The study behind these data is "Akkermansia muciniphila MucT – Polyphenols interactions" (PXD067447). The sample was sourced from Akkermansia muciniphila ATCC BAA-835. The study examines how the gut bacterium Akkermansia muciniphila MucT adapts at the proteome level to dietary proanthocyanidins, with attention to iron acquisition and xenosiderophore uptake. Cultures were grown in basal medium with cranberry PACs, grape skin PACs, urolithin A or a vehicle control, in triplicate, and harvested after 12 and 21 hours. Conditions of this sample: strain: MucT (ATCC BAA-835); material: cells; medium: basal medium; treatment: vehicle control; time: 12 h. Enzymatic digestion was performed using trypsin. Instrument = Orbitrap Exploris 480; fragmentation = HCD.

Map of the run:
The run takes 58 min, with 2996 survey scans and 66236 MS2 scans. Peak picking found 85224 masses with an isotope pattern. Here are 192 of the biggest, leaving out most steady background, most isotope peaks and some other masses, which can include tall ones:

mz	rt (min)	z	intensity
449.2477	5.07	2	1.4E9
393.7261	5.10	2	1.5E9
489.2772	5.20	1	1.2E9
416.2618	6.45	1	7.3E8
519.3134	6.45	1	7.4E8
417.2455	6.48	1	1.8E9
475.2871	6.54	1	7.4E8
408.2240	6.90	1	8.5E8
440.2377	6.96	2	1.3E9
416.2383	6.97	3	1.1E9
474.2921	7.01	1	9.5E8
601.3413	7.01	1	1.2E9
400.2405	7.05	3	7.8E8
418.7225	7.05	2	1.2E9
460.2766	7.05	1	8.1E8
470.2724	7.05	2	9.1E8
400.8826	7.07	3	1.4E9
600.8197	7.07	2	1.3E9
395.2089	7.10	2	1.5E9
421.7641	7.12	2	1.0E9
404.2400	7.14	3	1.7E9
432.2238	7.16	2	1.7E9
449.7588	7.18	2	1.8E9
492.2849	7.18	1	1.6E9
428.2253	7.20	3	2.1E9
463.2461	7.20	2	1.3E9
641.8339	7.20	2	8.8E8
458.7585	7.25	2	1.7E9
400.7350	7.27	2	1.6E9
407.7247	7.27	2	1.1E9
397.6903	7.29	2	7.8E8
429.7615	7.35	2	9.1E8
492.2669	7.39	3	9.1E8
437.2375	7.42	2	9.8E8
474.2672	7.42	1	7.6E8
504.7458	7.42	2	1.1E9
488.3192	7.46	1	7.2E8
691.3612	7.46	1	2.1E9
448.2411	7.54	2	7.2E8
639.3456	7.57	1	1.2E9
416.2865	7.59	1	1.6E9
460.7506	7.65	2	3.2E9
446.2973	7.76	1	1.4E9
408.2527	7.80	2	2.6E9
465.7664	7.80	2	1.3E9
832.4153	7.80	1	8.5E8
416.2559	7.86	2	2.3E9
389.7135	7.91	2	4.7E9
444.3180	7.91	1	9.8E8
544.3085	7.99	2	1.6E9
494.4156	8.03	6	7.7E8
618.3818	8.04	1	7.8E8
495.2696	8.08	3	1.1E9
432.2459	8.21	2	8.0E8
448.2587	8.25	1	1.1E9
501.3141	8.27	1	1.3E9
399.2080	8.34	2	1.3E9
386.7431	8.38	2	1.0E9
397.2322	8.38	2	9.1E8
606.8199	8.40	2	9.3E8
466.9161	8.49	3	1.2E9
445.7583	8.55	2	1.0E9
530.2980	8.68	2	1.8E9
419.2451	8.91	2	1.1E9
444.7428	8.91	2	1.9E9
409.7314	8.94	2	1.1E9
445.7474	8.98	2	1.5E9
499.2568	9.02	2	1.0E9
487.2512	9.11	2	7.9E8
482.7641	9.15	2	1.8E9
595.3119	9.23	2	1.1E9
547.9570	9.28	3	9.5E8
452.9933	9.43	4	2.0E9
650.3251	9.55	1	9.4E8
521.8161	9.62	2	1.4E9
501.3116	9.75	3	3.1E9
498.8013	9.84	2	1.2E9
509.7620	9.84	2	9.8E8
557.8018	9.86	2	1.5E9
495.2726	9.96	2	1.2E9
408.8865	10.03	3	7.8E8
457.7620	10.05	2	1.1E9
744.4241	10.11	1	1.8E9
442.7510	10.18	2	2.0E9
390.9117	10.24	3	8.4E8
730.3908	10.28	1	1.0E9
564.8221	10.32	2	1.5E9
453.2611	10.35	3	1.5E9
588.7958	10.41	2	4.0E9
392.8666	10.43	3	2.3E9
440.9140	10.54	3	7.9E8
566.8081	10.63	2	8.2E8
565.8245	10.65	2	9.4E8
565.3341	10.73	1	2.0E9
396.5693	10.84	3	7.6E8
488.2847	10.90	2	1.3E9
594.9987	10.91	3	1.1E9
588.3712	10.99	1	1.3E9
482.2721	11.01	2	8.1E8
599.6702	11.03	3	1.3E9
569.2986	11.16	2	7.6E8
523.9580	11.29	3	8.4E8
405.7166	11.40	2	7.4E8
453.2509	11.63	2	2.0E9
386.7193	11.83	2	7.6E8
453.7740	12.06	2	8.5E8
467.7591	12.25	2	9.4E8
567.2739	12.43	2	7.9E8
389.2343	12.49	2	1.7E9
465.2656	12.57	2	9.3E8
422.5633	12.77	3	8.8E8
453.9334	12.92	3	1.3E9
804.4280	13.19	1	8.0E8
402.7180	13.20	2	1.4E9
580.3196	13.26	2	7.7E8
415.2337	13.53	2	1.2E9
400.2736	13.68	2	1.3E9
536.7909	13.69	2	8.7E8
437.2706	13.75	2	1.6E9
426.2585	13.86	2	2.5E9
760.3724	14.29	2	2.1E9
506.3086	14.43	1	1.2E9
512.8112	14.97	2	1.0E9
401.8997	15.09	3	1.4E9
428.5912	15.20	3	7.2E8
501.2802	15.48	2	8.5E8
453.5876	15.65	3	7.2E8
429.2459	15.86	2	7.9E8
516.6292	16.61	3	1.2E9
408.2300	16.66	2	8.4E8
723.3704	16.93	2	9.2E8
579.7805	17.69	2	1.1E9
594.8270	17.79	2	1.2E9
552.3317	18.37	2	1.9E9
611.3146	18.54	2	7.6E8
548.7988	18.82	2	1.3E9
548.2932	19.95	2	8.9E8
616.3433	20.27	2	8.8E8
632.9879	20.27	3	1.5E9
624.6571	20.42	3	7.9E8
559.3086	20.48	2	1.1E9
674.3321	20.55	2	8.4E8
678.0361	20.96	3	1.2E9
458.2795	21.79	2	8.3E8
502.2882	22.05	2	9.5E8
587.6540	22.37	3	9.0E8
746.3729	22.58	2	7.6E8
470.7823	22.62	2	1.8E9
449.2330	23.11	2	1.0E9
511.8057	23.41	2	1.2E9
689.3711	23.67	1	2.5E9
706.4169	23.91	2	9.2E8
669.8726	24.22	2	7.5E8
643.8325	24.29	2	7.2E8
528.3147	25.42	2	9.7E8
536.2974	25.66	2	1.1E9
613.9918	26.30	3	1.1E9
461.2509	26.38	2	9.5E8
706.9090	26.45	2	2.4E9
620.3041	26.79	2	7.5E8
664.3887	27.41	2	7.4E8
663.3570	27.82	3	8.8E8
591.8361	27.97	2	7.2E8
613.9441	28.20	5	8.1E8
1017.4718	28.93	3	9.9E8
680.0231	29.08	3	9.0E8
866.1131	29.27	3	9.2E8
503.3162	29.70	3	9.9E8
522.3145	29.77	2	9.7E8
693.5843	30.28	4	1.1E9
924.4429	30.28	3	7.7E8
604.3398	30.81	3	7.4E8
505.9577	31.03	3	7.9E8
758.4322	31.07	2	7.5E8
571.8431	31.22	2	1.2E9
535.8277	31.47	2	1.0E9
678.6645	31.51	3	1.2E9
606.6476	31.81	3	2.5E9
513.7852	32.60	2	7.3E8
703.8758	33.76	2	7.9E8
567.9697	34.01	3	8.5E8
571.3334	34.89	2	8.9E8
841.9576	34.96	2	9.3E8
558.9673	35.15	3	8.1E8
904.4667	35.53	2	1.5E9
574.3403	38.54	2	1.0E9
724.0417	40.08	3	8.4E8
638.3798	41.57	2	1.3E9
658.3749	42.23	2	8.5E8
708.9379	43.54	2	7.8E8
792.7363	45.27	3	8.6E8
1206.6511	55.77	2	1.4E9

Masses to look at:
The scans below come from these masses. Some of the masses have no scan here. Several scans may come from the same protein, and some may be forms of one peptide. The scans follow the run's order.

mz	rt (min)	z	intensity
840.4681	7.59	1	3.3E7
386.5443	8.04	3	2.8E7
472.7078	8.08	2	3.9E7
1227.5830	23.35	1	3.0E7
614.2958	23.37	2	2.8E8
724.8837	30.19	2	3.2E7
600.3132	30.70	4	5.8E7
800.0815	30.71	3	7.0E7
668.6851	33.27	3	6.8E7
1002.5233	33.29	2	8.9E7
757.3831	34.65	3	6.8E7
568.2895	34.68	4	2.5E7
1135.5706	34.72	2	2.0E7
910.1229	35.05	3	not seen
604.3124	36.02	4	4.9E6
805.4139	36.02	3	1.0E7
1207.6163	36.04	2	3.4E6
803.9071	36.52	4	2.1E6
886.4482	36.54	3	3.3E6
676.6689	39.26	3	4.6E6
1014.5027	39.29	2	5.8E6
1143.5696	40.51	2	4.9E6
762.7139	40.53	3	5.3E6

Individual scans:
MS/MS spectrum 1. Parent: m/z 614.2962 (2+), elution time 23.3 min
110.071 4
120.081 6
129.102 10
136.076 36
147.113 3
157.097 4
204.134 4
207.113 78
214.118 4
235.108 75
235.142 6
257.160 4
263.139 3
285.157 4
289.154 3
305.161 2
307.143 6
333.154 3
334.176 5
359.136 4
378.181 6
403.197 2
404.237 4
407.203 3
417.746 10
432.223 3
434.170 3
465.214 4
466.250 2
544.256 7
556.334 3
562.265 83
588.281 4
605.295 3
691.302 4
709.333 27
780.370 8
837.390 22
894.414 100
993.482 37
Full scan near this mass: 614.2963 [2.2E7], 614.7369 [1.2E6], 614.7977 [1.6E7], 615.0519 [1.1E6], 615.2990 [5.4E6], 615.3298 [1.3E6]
Assignment: AYVGGAFPSACGK
Confidence in the match: 99%
Protein: Phosphoenolpyruvate carboxykinase [GTP] (pckG, B2URF0)
What each peak is: {"Imm-F": 120.081, "y1-H2O": 129.102, "Imm-Y": 136.076, "y1": 147.113, "internal VG": 157.097, "y2": 204.134, "a2": 207.113, "internal VGG": 214.118, "b2": 235.108, "internal YV-CO": 235.142, "internal YV": 263.139, "internal VGGA": 285.157, "y3": 307.143, "internal GGAF": 333.154, "b3": 334.176, "internal PSAC": 359.136, "y4": 378.181, "internal AFPS": 403.197, "y5": 465.214, "y6-H2O": 544.256, "y6": 562.265, "parent-H2O++": 605.295, "y7": 709.333, "y8": 780.370, "y9": 837.390, "y10": 894.414, "y11": 993.482}

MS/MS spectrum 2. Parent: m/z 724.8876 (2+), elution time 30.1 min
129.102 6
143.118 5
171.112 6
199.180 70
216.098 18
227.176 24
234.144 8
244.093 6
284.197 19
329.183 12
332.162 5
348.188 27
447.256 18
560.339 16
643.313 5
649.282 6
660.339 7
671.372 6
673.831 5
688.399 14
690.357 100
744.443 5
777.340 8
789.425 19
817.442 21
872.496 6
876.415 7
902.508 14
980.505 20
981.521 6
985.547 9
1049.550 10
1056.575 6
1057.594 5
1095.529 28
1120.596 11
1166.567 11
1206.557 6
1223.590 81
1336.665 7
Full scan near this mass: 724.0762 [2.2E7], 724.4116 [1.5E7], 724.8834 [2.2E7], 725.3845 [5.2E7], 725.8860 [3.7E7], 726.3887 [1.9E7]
Assignment: TNLAM[Oxidation]LVPPASYR
Confidence in the match: 90%
Protein: Phosphoenolpyruvate carboxykinase [GTP] (pckG, B2URF0)
What each peak is: {"b2": 216.098, "b3": 329.183, "internal LAM[Oxidation]": 332.162, "b6-NH3": 643.313, "b6": 660.339, "y6": 690.357, "y7": 789.425, "y8": 902.508, "y9-CH4SO": 985.547, "y9": 1049.550}

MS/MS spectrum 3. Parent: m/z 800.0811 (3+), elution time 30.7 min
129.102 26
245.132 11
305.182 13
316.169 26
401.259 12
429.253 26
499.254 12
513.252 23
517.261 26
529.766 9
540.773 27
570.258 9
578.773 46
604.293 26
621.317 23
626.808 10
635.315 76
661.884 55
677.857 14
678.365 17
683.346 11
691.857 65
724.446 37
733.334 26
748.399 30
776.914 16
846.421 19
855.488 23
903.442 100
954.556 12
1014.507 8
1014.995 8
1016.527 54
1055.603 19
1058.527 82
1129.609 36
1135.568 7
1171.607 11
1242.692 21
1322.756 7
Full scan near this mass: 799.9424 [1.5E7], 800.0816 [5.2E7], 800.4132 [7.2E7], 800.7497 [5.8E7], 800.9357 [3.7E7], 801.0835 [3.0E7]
Assignment: KNKWMAEHMLLLGIESPDGTK
Confidence in the match: 99%
Protein: Phosphoenolpyruvate carboxykinase [GTP] (pckG, B2URF0)
What each peak is: {"y1-H2O": 129.102, "internal ML": 245.132, "y3": 305.182, "y5-H2O": 499.254, "b8++": 513.252, "y5": 517.261, "b9-NH3++": 570.258, "b9++": 578.773, "y6": 604.293, "b10-NH3++": 626.808, "b10++": 635.315, "y13-H2O++": 678.365, "b11-NH3++": 683.346, "b11++": 691.857, "y7": 733.334, "b12++": 748.399, "b13++": 776.914, "y8": 846.421, "y9": 903.442, "y18++": 1014.507, "y10": 1016.527, "y11": 1129.609, "y20++": 1135.568, "y12": 1242.692}
Apparently also in the isolation window: EFPGLTVMPVAPGKR [z=2] - y7 724.446, y8 855.488, y9 954.556, y10 1055.603, y13 1322.756

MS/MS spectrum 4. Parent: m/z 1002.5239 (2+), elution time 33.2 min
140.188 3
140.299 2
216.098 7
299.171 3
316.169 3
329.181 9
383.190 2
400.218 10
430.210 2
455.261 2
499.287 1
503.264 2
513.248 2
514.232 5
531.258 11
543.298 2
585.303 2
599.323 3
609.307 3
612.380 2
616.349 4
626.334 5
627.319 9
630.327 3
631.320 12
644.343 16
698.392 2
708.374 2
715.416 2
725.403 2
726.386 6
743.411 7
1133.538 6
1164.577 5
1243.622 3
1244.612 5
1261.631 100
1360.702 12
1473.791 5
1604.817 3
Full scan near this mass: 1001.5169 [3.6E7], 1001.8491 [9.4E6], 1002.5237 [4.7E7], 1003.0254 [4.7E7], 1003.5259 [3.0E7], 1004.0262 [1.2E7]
Against scan 2, the neutral mass is about 555.27 Da heavier. Recurring here: that scan's b2 and b3. Moved by the same mass: scan 2's y9 to 1604.817 (y14 here).
Assignment: TNLAMLVPPASYREAGWK
Confidence in the match: 90%
Protein: Phosphoenolpyruvate carboxykinase [GTP] (pckG, B2URF0)
What each peak is: {"b2": 216.098, "internal NLA": 299.171, "y2-NH3": 316.169, "b3": 329.181, "b4-NH3": 383.190, "b4": 400.218, "internal NLAM": 430.210, "a5": 503.264, "b5-H2O": 513.248, "b5-NH3": 514.232, "b5": 531.258, "a6": 616.349, "b6-H2O": 626.334, "b6-NH3": 627.319, "y11++": 631.320, "b6": 644.343, "a7": 715.416, "b7-H2O": 725.403, "b7-NH3": 726.386, "b7": 743.411, "y10": 1164.577, "y11-H2O": 1243.622, "y11-NH3": 1244.612, "y11": 1261.631, "y12": 1360.702, "y13": 1473.791, "y14": 1604.817}

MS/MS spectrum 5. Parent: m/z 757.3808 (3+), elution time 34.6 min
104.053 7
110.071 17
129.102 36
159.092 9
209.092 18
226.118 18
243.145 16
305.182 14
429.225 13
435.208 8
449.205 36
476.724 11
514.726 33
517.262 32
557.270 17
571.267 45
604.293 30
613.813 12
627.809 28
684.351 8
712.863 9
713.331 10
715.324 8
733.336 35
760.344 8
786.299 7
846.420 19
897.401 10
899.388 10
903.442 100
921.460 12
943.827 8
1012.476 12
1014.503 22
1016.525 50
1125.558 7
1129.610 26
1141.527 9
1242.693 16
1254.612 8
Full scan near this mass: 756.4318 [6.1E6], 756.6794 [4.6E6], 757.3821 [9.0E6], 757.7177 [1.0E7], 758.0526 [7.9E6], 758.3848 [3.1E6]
Relative to scan 3, the neutral mass is about 128.10 Da lighter. Recurring here: that scan's y6, y7, y8, y9, y10, y11, y12 and y18++. Shifted by that mass, divided by the ion's charge: that scan's b8++ to 449.205 (b7++ here), b9++ to 514.726 (b8++ here), b10++ to 571.267 (b9++ here), b11++ to 627.809 (b10++ here), b12++ to 684.351 (b11++ here).
Assignment: NKWMAEHMLLLGIESPDGTK
Confidence in the match: 99%
Protein: Phosphoenolpyruvate carboxykinase [GTP] (pckG, B2URF0)
What each peak is: {"Imm-M": 104.053, "Imm-H": 110.071, "y1-H2O": 129.102, "Imm-W": 159.092, "b2-NH3": 226.118, "b2": 243.145, "y3": 305.182, "b3": 429.225, "b7++": 449.205, "b8++": 514.726, "y5": 517.262, "b9++": 571.267, "y6": 604.293, "b10++": 627.809, "b11++": 684.351, "b12++": 712.863, "y7-H2O": 715.324, "y7": 733.336, "b6": 760.344, "y8": 846.420, "b7": 897.401, "y9": 903.442, "y17++": 921.460, "y18++": 1014.503, "y10": 1016.525, "y11": 1129.610, "b9": 1141.527, "y12": 1242.693, "b10": 1254.612}

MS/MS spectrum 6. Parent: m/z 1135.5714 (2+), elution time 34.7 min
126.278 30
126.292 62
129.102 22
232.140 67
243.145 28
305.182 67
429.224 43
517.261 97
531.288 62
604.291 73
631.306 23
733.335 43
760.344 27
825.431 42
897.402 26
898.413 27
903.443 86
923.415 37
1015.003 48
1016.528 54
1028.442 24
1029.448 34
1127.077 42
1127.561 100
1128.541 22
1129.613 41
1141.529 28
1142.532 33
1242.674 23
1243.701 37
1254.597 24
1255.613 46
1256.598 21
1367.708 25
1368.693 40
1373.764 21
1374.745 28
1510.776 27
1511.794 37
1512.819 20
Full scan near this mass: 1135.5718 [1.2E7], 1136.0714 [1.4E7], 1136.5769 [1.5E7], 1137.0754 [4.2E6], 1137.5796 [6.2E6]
Same neutral mass as scan 5, at another charge and at about the same time. Shared peaks include scan 5's b10, y3, y5, y6, y7, y9, y10 and y11.
Assignment: NKWMAEHMLLLGIESPDGTK
Confidence in the match: 99%
Protein: Phosphoenolpyruvate carboxykinase [GTP] (pckG, B2URF0)
What each peak is: {"y1-H2O": 129.102, "b2": 243.145, "y3": 305.182, "b3": 429.224, "y5": 517.261, "y6": 604.291, "b5": 631.306, "y7": 733.335, "b6": 760.344, "b7": 897.402, "b7 isotope": 898.413, "y9": 903.443, "y10": 1016.528, "b8": 1028.442, "y11": 1129.613, "b9": 1141.529, "b9 isotope": 1142.532, "b10": 1254.597, "b11": 1367.708, "y14": 1510.776}

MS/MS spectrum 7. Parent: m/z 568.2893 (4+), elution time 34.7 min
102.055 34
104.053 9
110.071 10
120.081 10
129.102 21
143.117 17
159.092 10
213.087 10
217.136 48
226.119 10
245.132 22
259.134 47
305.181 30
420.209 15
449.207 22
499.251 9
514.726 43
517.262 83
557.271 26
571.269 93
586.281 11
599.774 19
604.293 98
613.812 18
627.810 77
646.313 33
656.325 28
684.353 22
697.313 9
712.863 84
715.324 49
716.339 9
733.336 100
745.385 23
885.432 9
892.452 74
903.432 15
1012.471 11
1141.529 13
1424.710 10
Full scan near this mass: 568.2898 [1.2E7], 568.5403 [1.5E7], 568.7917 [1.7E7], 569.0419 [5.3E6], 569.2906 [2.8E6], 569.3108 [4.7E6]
Same neutral mass as scan 6, in a different charge state and at about the same time. The peaks in common include that scan's b9, y3, y5, y6 and y7.
Assignment: NKWMAEHMLLLGIESPDGTK
Confidence in the match: 99%
Protein: Phosphoenolpyruvate carboxykinase [GTP] (pckG, B2URF0)
What each peak is: {"Imm-E": 102.055, "Imm-M": 104.053, "Imm-H": 110.071, "y1-H2O": 129.102, "Imm-W": 159.092, "internal PD": 213.087, "internal ML-CO": 217.136, "b2-NH3": 226.119, "internal ML": 245.132, "y5++": 259.134, "y3": 305.181, "y4": 420.209, "b7++": 449.207, "y5-H2O": 499.251, "b8++": 514.726, "y5": 517.262, "b9++": 571.269, "y6-H2O": 586.281, "y6": 604.293, "b10++": 627.810, "b11++": 684.353, "b12++": 712.863, "y7-H2O": 715.324, "y7": 733.336, "y9-H2O": 885.432, "b9": 1141.529, "b12": 1424.710}

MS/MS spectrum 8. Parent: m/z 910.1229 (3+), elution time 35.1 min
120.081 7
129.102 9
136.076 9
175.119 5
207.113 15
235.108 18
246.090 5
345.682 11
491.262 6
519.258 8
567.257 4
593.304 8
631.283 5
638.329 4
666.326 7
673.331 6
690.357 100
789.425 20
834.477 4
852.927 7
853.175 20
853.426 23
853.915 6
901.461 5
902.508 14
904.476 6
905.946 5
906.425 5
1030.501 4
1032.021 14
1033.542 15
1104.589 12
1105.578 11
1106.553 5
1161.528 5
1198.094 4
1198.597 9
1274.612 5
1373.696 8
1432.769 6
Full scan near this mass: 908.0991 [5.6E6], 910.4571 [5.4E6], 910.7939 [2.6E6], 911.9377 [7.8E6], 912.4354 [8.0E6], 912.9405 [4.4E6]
Assignment: AYVGGAFP[Oxidation]SAC[Propionamide]GKTNLAMLVPPASYR
Confidence in the match: 35%
Could also be: something else (65%)
Protein: Phosphoenolpyruvate carboxykinase [GTP] (pckG, B2URF0), if the peptide is right
What each peak is: {"Imm-F": 120.081, "Imm-Y": 136.076, "y1": 175.119, "a2": 207.113, "b2": 235.108, "internal AC[Propionamide]": 246.090, "y6++": 345.682, "a6": 491.262, "b6": 519.258, "y5": 593.304, "internal P[Oxidation]SAC[Propionamide]GK": 631.283, "a7": 638.329, "b7": 666.326, "y6-NH3": 673.331, "y6": 690.357, "y7": 789.425, "y8": 902.508, "y19++": 1032.021, "y9": 1033.542, "y10": 1104.589, "y23++": 1198.094, "y23++ isotope": 1198.597, "y13": 1432.769}

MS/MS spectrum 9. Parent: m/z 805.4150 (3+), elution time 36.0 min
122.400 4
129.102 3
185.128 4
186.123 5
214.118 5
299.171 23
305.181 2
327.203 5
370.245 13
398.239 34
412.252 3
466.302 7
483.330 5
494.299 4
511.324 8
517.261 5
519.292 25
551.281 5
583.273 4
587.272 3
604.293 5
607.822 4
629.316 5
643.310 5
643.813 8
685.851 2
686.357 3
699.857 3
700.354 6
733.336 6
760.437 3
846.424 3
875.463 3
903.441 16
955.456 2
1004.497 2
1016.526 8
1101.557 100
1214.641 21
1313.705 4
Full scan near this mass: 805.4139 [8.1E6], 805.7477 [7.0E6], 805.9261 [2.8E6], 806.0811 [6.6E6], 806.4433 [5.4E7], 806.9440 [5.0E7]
Compared with scan 3, this peptide measures about 16.00 Da heavier. Shared peaks include that scan's y3, y5, y6, y7, y8, y9 and y10. Moved by the same mass, divided by the ion's charge: scan 3's b10++ to 643.310, b11++ to 699.857.
Assignment: KNKWMAEHM[Oxidation]LLLGIESPDGTK
Confidence in the match: 55%
Could also be: KNKWM[Oxidation]AEHMLLLGIESPDGTK (30%)
Protein: Phosphoenolpyruvate carboxykinase [GTP] (pckG, B2URF0)
What each peak is (top candidate): {"y1-H2O": 129.102, "b3++": 186.123, "y3": 305.181, "y5": 517.261, "y6-NH3": 587.272, "y6": 604.293, "b10++": 643.310, "y13-H2O++": 686.357, "b11++": 699.857, "y7": 733.336, "y8": 846.424, "y9": 903.441, "y10": 1016.526}

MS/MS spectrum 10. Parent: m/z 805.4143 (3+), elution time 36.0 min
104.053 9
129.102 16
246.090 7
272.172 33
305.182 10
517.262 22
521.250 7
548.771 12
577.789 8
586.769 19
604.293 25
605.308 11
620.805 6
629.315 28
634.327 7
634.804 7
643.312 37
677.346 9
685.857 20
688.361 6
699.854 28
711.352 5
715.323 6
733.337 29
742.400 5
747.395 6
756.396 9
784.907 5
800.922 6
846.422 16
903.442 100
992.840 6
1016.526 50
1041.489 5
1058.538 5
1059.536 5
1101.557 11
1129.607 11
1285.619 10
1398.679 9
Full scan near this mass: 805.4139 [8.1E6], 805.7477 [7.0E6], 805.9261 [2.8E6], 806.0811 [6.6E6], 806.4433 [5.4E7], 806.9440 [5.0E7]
Relative to scan 3, the neutral mass is about 16.00 Da heavier. Shared peaks include that scan's y3, y5, y6, y7, y8, y9, y10 and y11. Moved by the same mass, divided by the ion's charge: that scan's b8++ to 521.250, b9++ to 586.769, b10++ to 643.312, b11++ to 699.854, b12++ to 756.396.
Assignment: KNKWM[Oxidation]AEHMLLLGIESPDGTK
Confidence in the match: 90%
Could also be: KNKWMAEHM[Oxidation]LLLGIESPDGTK (5%)
Protein: Phosphoenolpyruvate carboxykinase [GTP] (pckG, B2URF0)
What each peak is (top candidate): {"Imm-M": 104.053, "y1-H2O": 129.102, "y3": 305.182, "y5": 517.262, "b8++": 521.250, "b9++": 586.769, "y6": 604.293, "b10-NH3++": 634.804, "b10++": 643.312, "b11++": 699.854, "y7-H2O": 715.323, "y7": 733.337, "b12-H2O++": 747.395, "b12++": 756.396, "b13++": 784.907, "y8": 846.422, "y9": 903.442, "y10": 1016.526, "b8": 1041.489, "y11": 1129.607, "b10": 1285.619}

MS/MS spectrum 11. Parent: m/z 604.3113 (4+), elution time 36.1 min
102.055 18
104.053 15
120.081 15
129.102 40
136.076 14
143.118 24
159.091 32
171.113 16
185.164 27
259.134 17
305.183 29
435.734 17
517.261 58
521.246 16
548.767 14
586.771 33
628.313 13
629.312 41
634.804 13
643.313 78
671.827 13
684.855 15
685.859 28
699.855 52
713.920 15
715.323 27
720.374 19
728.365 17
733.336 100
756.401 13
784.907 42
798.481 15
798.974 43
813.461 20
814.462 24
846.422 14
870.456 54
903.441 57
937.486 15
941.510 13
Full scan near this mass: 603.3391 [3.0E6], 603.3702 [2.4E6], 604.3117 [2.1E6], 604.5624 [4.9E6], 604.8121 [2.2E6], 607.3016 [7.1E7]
The same neutral mass as scan 10, in a different charge state and at about the same time. Shared peaks include scan 10's b11++, b12++, b13++, y3, y5, y7, y8 and y9.
Assignment: KNKWM[Oxidation]AEHMLLLGIESPDGTK
Confidence in the match: 75%
Could also be: KNKWMAEHM[Oxidation]LLLGIESPDGTK (15%)
Protein: Phosphoenolpyruvate carboxykinase [GTP] (pckG, B2URF0)
What each peak is (top candidate): {"Imm-E": 102.055, "Imm-M": 104.053, "y1-H2O": 129.102, "internal LG-CO": 143.118, "Imm-W": 159.091, "internal LG": 171.113, "y5++": 259.134, "y3": 305.183, "y5": 517.261, "b8++": 521.246, "b9++": 586.771, "b10-NH3++": 634.804, "b10++": 643.313, "b11++": 699.855, "y7-H2O": 715.323, "y7": 733.336, "b12++": 756.401, "b13++": 784.907, "y8": 846.422, "y9": 903.441}

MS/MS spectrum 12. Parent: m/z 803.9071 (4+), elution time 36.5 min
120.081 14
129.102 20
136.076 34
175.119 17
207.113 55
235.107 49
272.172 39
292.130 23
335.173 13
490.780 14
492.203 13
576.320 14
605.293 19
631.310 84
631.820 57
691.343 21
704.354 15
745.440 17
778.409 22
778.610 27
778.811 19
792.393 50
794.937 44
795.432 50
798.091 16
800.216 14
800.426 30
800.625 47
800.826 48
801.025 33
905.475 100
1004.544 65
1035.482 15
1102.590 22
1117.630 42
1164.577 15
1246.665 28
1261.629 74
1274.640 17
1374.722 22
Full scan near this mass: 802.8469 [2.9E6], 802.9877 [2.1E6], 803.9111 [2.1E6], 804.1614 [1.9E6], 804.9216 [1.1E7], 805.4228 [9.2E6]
Assignment: AYVGGAFPSACGKTNLAMLVPPASYREAGWK
Confidence in the match: 60%
Could also be: something else (40%)
Protein: Phosphoenolpyruvate carboxykinase [GTP] (pckG, B2URF0), if the peptide is right
What each peak is: {"Imm-F": 120.081, "y1-H2O": 129.102, "Imm-Y": 136.076, "a2": 207.113, "b2": 235.107, "b13++": 605.293, "y10": 1164.577, "y11": 1261.629}

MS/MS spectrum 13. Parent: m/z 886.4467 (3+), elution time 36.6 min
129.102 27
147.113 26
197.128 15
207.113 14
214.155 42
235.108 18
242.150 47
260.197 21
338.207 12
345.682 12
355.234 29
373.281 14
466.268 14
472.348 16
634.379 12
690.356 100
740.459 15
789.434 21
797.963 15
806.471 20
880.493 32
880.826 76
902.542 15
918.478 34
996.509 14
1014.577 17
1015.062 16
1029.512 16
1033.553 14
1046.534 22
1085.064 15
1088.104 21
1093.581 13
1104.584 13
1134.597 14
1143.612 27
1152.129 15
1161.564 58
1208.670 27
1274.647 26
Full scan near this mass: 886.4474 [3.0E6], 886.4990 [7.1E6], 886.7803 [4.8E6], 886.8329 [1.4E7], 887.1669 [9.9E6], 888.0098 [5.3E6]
Assignment: AYVGGAFPSACGKTNLAM[Oxidation]LVPPASYR
Confidence in the match: 40%
Could also be: AYVGGAFP[Oxidation]SACGKTNLAMLVPPASYR (20%); something else (40%)
Protein: Phosphoenolpyruvate carboxykinase [GTP] (pckG, B2URF0), if the peptide is right
What each peak is (top candidate): {"a2": 207.113, "b2": 235.108, "y6++": 345.682, "y6": 690.356, "y7": 789.434, "y19++": 996.509}
Apparently also in the isolation window: QLLQFGIKKIDVIDQSEDDVLIK [z=3] - y1 147.113, b2 242.150, y2 260.197, b3 355.234, y3 373.281, y4 472.348, y8 918.478, y9 1046.534, y10 1161.564, y11 1274.647

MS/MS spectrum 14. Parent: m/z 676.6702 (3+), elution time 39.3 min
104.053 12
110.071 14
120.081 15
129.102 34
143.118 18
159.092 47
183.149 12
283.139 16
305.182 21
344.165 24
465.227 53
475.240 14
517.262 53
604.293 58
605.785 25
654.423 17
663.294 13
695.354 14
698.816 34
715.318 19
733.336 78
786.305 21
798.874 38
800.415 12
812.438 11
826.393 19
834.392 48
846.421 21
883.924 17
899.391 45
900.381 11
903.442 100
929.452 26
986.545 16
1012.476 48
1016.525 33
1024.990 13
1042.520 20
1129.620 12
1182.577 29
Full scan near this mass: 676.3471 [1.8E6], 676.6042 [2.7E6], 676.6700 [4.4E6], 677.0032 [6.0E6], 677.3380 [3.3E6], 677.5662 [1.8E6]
Relative to scan 5, the neutral mass is about 242.13 Da lighter. The peaks in common include scan 5's y3, y5, y6, y7, y8, y9, y10 and y11. Moved by the same mass: scan 5's b9 to 899.391 (b7 here), b10 to 1012.476 (b8 here).
Assignment: WMAEHMLLLGIESPDGTK
Confidence in the match: 99%
Protein: Phosphoenolpyruvate carboxykinase [GTP] (pckG, B2URF0)
What each peak is: {"Imm-M": 104.053, "Imm-H": 110.071, "y1-H2O": 129.102, "Imm-W": 159.092, "y3": 305.182, "y5": 517.262, "y6": 604.293, "y7": 733.336, "b6": 786.305, "y8": 846.421, "b7": 899.391, "y9": 903.442, "b8": 1012.476, "y10": 1016.525, "y11": 1129.620, "b10": 1182.577}

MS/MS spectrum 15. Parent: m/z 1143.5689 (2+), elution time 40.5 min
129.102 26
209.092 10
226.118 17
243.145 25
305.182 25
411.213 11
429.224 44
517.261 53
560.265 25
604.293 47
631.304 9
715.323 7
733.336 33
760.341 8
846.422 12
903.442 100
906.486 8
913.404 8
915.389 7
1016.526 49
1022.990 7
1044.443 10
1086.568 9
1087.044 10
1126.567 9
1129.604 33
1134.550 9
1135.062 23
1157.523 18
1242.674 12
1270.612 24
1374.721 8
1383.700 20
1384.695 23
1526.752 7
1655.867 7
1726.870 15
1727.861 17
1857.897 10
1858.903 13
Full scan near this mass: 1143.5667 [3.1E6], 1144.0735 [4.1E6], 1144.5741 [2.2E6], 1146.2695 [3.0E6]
Against scan 6, this peptide measures about 15.99 Da heavier. Recurring here: that scan's b6, y3, y5, y6, y7, y9, y10 and y11. Moved by the same mass: scan 6's b8 to 1044.443, b9 to 1157.523, b10 to 1270.612, b11 to 1383.700.
Assignment: NKWMAEHM[Oxidation]LLLGIESPDGTK
Confidence in the match: 95%
Protein: Phosphoenolpyruvate carboxykinase [GTP] (pckG, B2URF0)
What each peak is: {"y1-H2O": 129.102, "b2-NH3": 226.118, "b2": 243.145, "y3": 305.182, "b3-H2O": 411.213, "b3": 429.224, "y5": 517.261, "b4": 560.265, "y6": 604.293, "b5": 631.304, "y7-H2O": 715.323, "y7": 733.336, "b6": 760.341, "y8": 846.422, "y9": 903.442, "y10": 1016.526, "b8": 1044.443, "y11": 1129.604, "parent-NH3++": 1135.062, "b9": 1157.523, "b10": 1270.612, "b11": 1383.700, "b11 isotope": 1384.695, "y16": 1726.870, "y16 isotope": 1727.861, "y17": 1857.897, "y17 isotope": 1858.903}

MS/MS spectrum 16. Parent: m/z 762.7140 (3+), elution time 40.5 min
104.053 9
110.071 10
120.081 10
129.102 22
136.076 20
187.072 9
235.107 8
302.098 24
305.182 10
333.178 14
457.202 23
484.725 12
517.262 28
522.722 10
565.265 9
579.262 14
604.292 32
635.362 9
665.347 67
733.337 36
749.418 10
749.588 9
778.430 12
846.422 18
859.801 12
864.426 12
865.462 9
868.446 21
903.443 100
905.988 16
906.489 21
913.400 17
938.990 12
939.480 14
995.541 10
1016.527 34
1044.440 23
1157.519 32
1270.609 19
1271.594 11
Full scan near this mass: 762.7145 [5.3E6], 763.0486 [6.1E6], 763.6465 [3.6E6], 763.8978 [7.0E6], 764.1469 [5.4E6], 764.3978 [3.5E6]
The same neutral mass as scan 15, in a different charge state and at about the same time. A modification may sit on another residue here, which would move the fragments between the two sites. The peaks in common include scan 15's b10, y3, y5, y6, y7, y8, y9 and y10.
Assignment: NKWM[Oxidation]AEHMLLLGIESPDGTK
Confidence in the match: 98%
Protein: Phosphoenolpyruvate carboxykinase [GTP] (pckG, B2URF0)
What each peak is: {"Imm-M": 104.053, "Imm-H": 110.071, "y1-H2O": 129.102, "y3": 305.182, "b7++": 457.202, "y5": 517.262, "b8++": 522.722, "b9++": 579.262, "y6": 604.292, "y7": 733.337, "y8": 846.422, "y9": 903.443, "b7": 913.400, "y10": 1016.527, "b8": 1044.440, "b9": 1157.519, "b10": 1270.609}

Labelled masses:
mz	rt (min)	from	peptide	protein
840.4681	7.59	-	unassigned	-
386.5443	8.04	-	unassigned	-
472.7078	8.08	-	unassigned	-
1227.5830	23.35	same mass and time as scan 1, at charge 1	AYVGGAFPSACGK	pckG
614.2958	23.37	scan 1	AYVGGAFPSACGK	pckG
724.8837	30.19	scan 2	TNLAM[Oxidation]LVPPASYR	pckG
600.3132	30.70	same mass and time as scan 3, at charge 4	KNKWMAEHMLLLGIESPDGTK	pckG
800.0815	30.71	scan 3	KNKWMAEHMLLLGIESPDGTK	pckG
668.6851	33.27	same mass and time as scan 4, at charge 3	TNLAMLVPPASYREAGWK	pckG
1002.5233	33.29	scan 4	TNLAMLVPPASYREAGWK	pckG
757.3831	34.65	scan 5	NKWMAEHMLLLGIESPDGTK	pckG
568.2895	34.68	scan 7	NKWMAEHMLLLGIESPDGTK	pckG
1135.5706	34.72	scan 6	NKWMAEHMLLLGIESPDGTK	pckG
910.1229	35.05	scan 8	AYVGGAFP[Oxidation]SAC[Propionamide]GKTNLAMLVPPASYR (only a guess)	pckG, if the peptide is right
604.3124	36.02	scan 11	KNKWM[Oxidation]AEHMLLLGIESPDGTK (site uncertain)	pckG
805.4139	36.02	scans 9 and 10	KNKWM[Oxidation]AEHMLLLGIESPDGTK (site uncertain)	pckG
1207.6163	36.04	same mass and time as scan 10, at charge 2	KNKWM[Oxidation]AEHMLLLGIESPDGTK (site uncertain)	pckG
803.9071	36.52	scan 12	AYVGGAFPSACGKTNLAMLVPPASYREAGWK (uncertain)	pckG, if the peptide is right
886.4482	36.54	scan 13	AYVGGAFPSACGKTNLAM[Oxidation]LVPPASYR (only a guess)	pckG, if the peptide is right
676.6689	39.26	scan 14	WMAEHMLLLGIESPDGTK	pckG
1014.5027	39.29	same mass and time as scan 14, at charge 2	WMAEHMLLLGIESPDGTK	pckG
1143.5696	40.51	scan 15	NKWMAEHM[Oxidation]LLLGIESPDGTK	pckG
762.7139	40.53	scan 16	NKWM[Oxidation]AEHMLLLGIESPDGTK	pckG

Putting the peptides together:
- Scans 1, 2, 3, 4, 5, 6, 7, 9, 10, 11, 14, 15 and 16: 6 peptides of Phosphoenolpyruvate carboxykinase [GTP] (pckG, B2URF0). These scans cover residues 243-294 of its 608 residues. Scans 8, 12 and 13 may belong here too.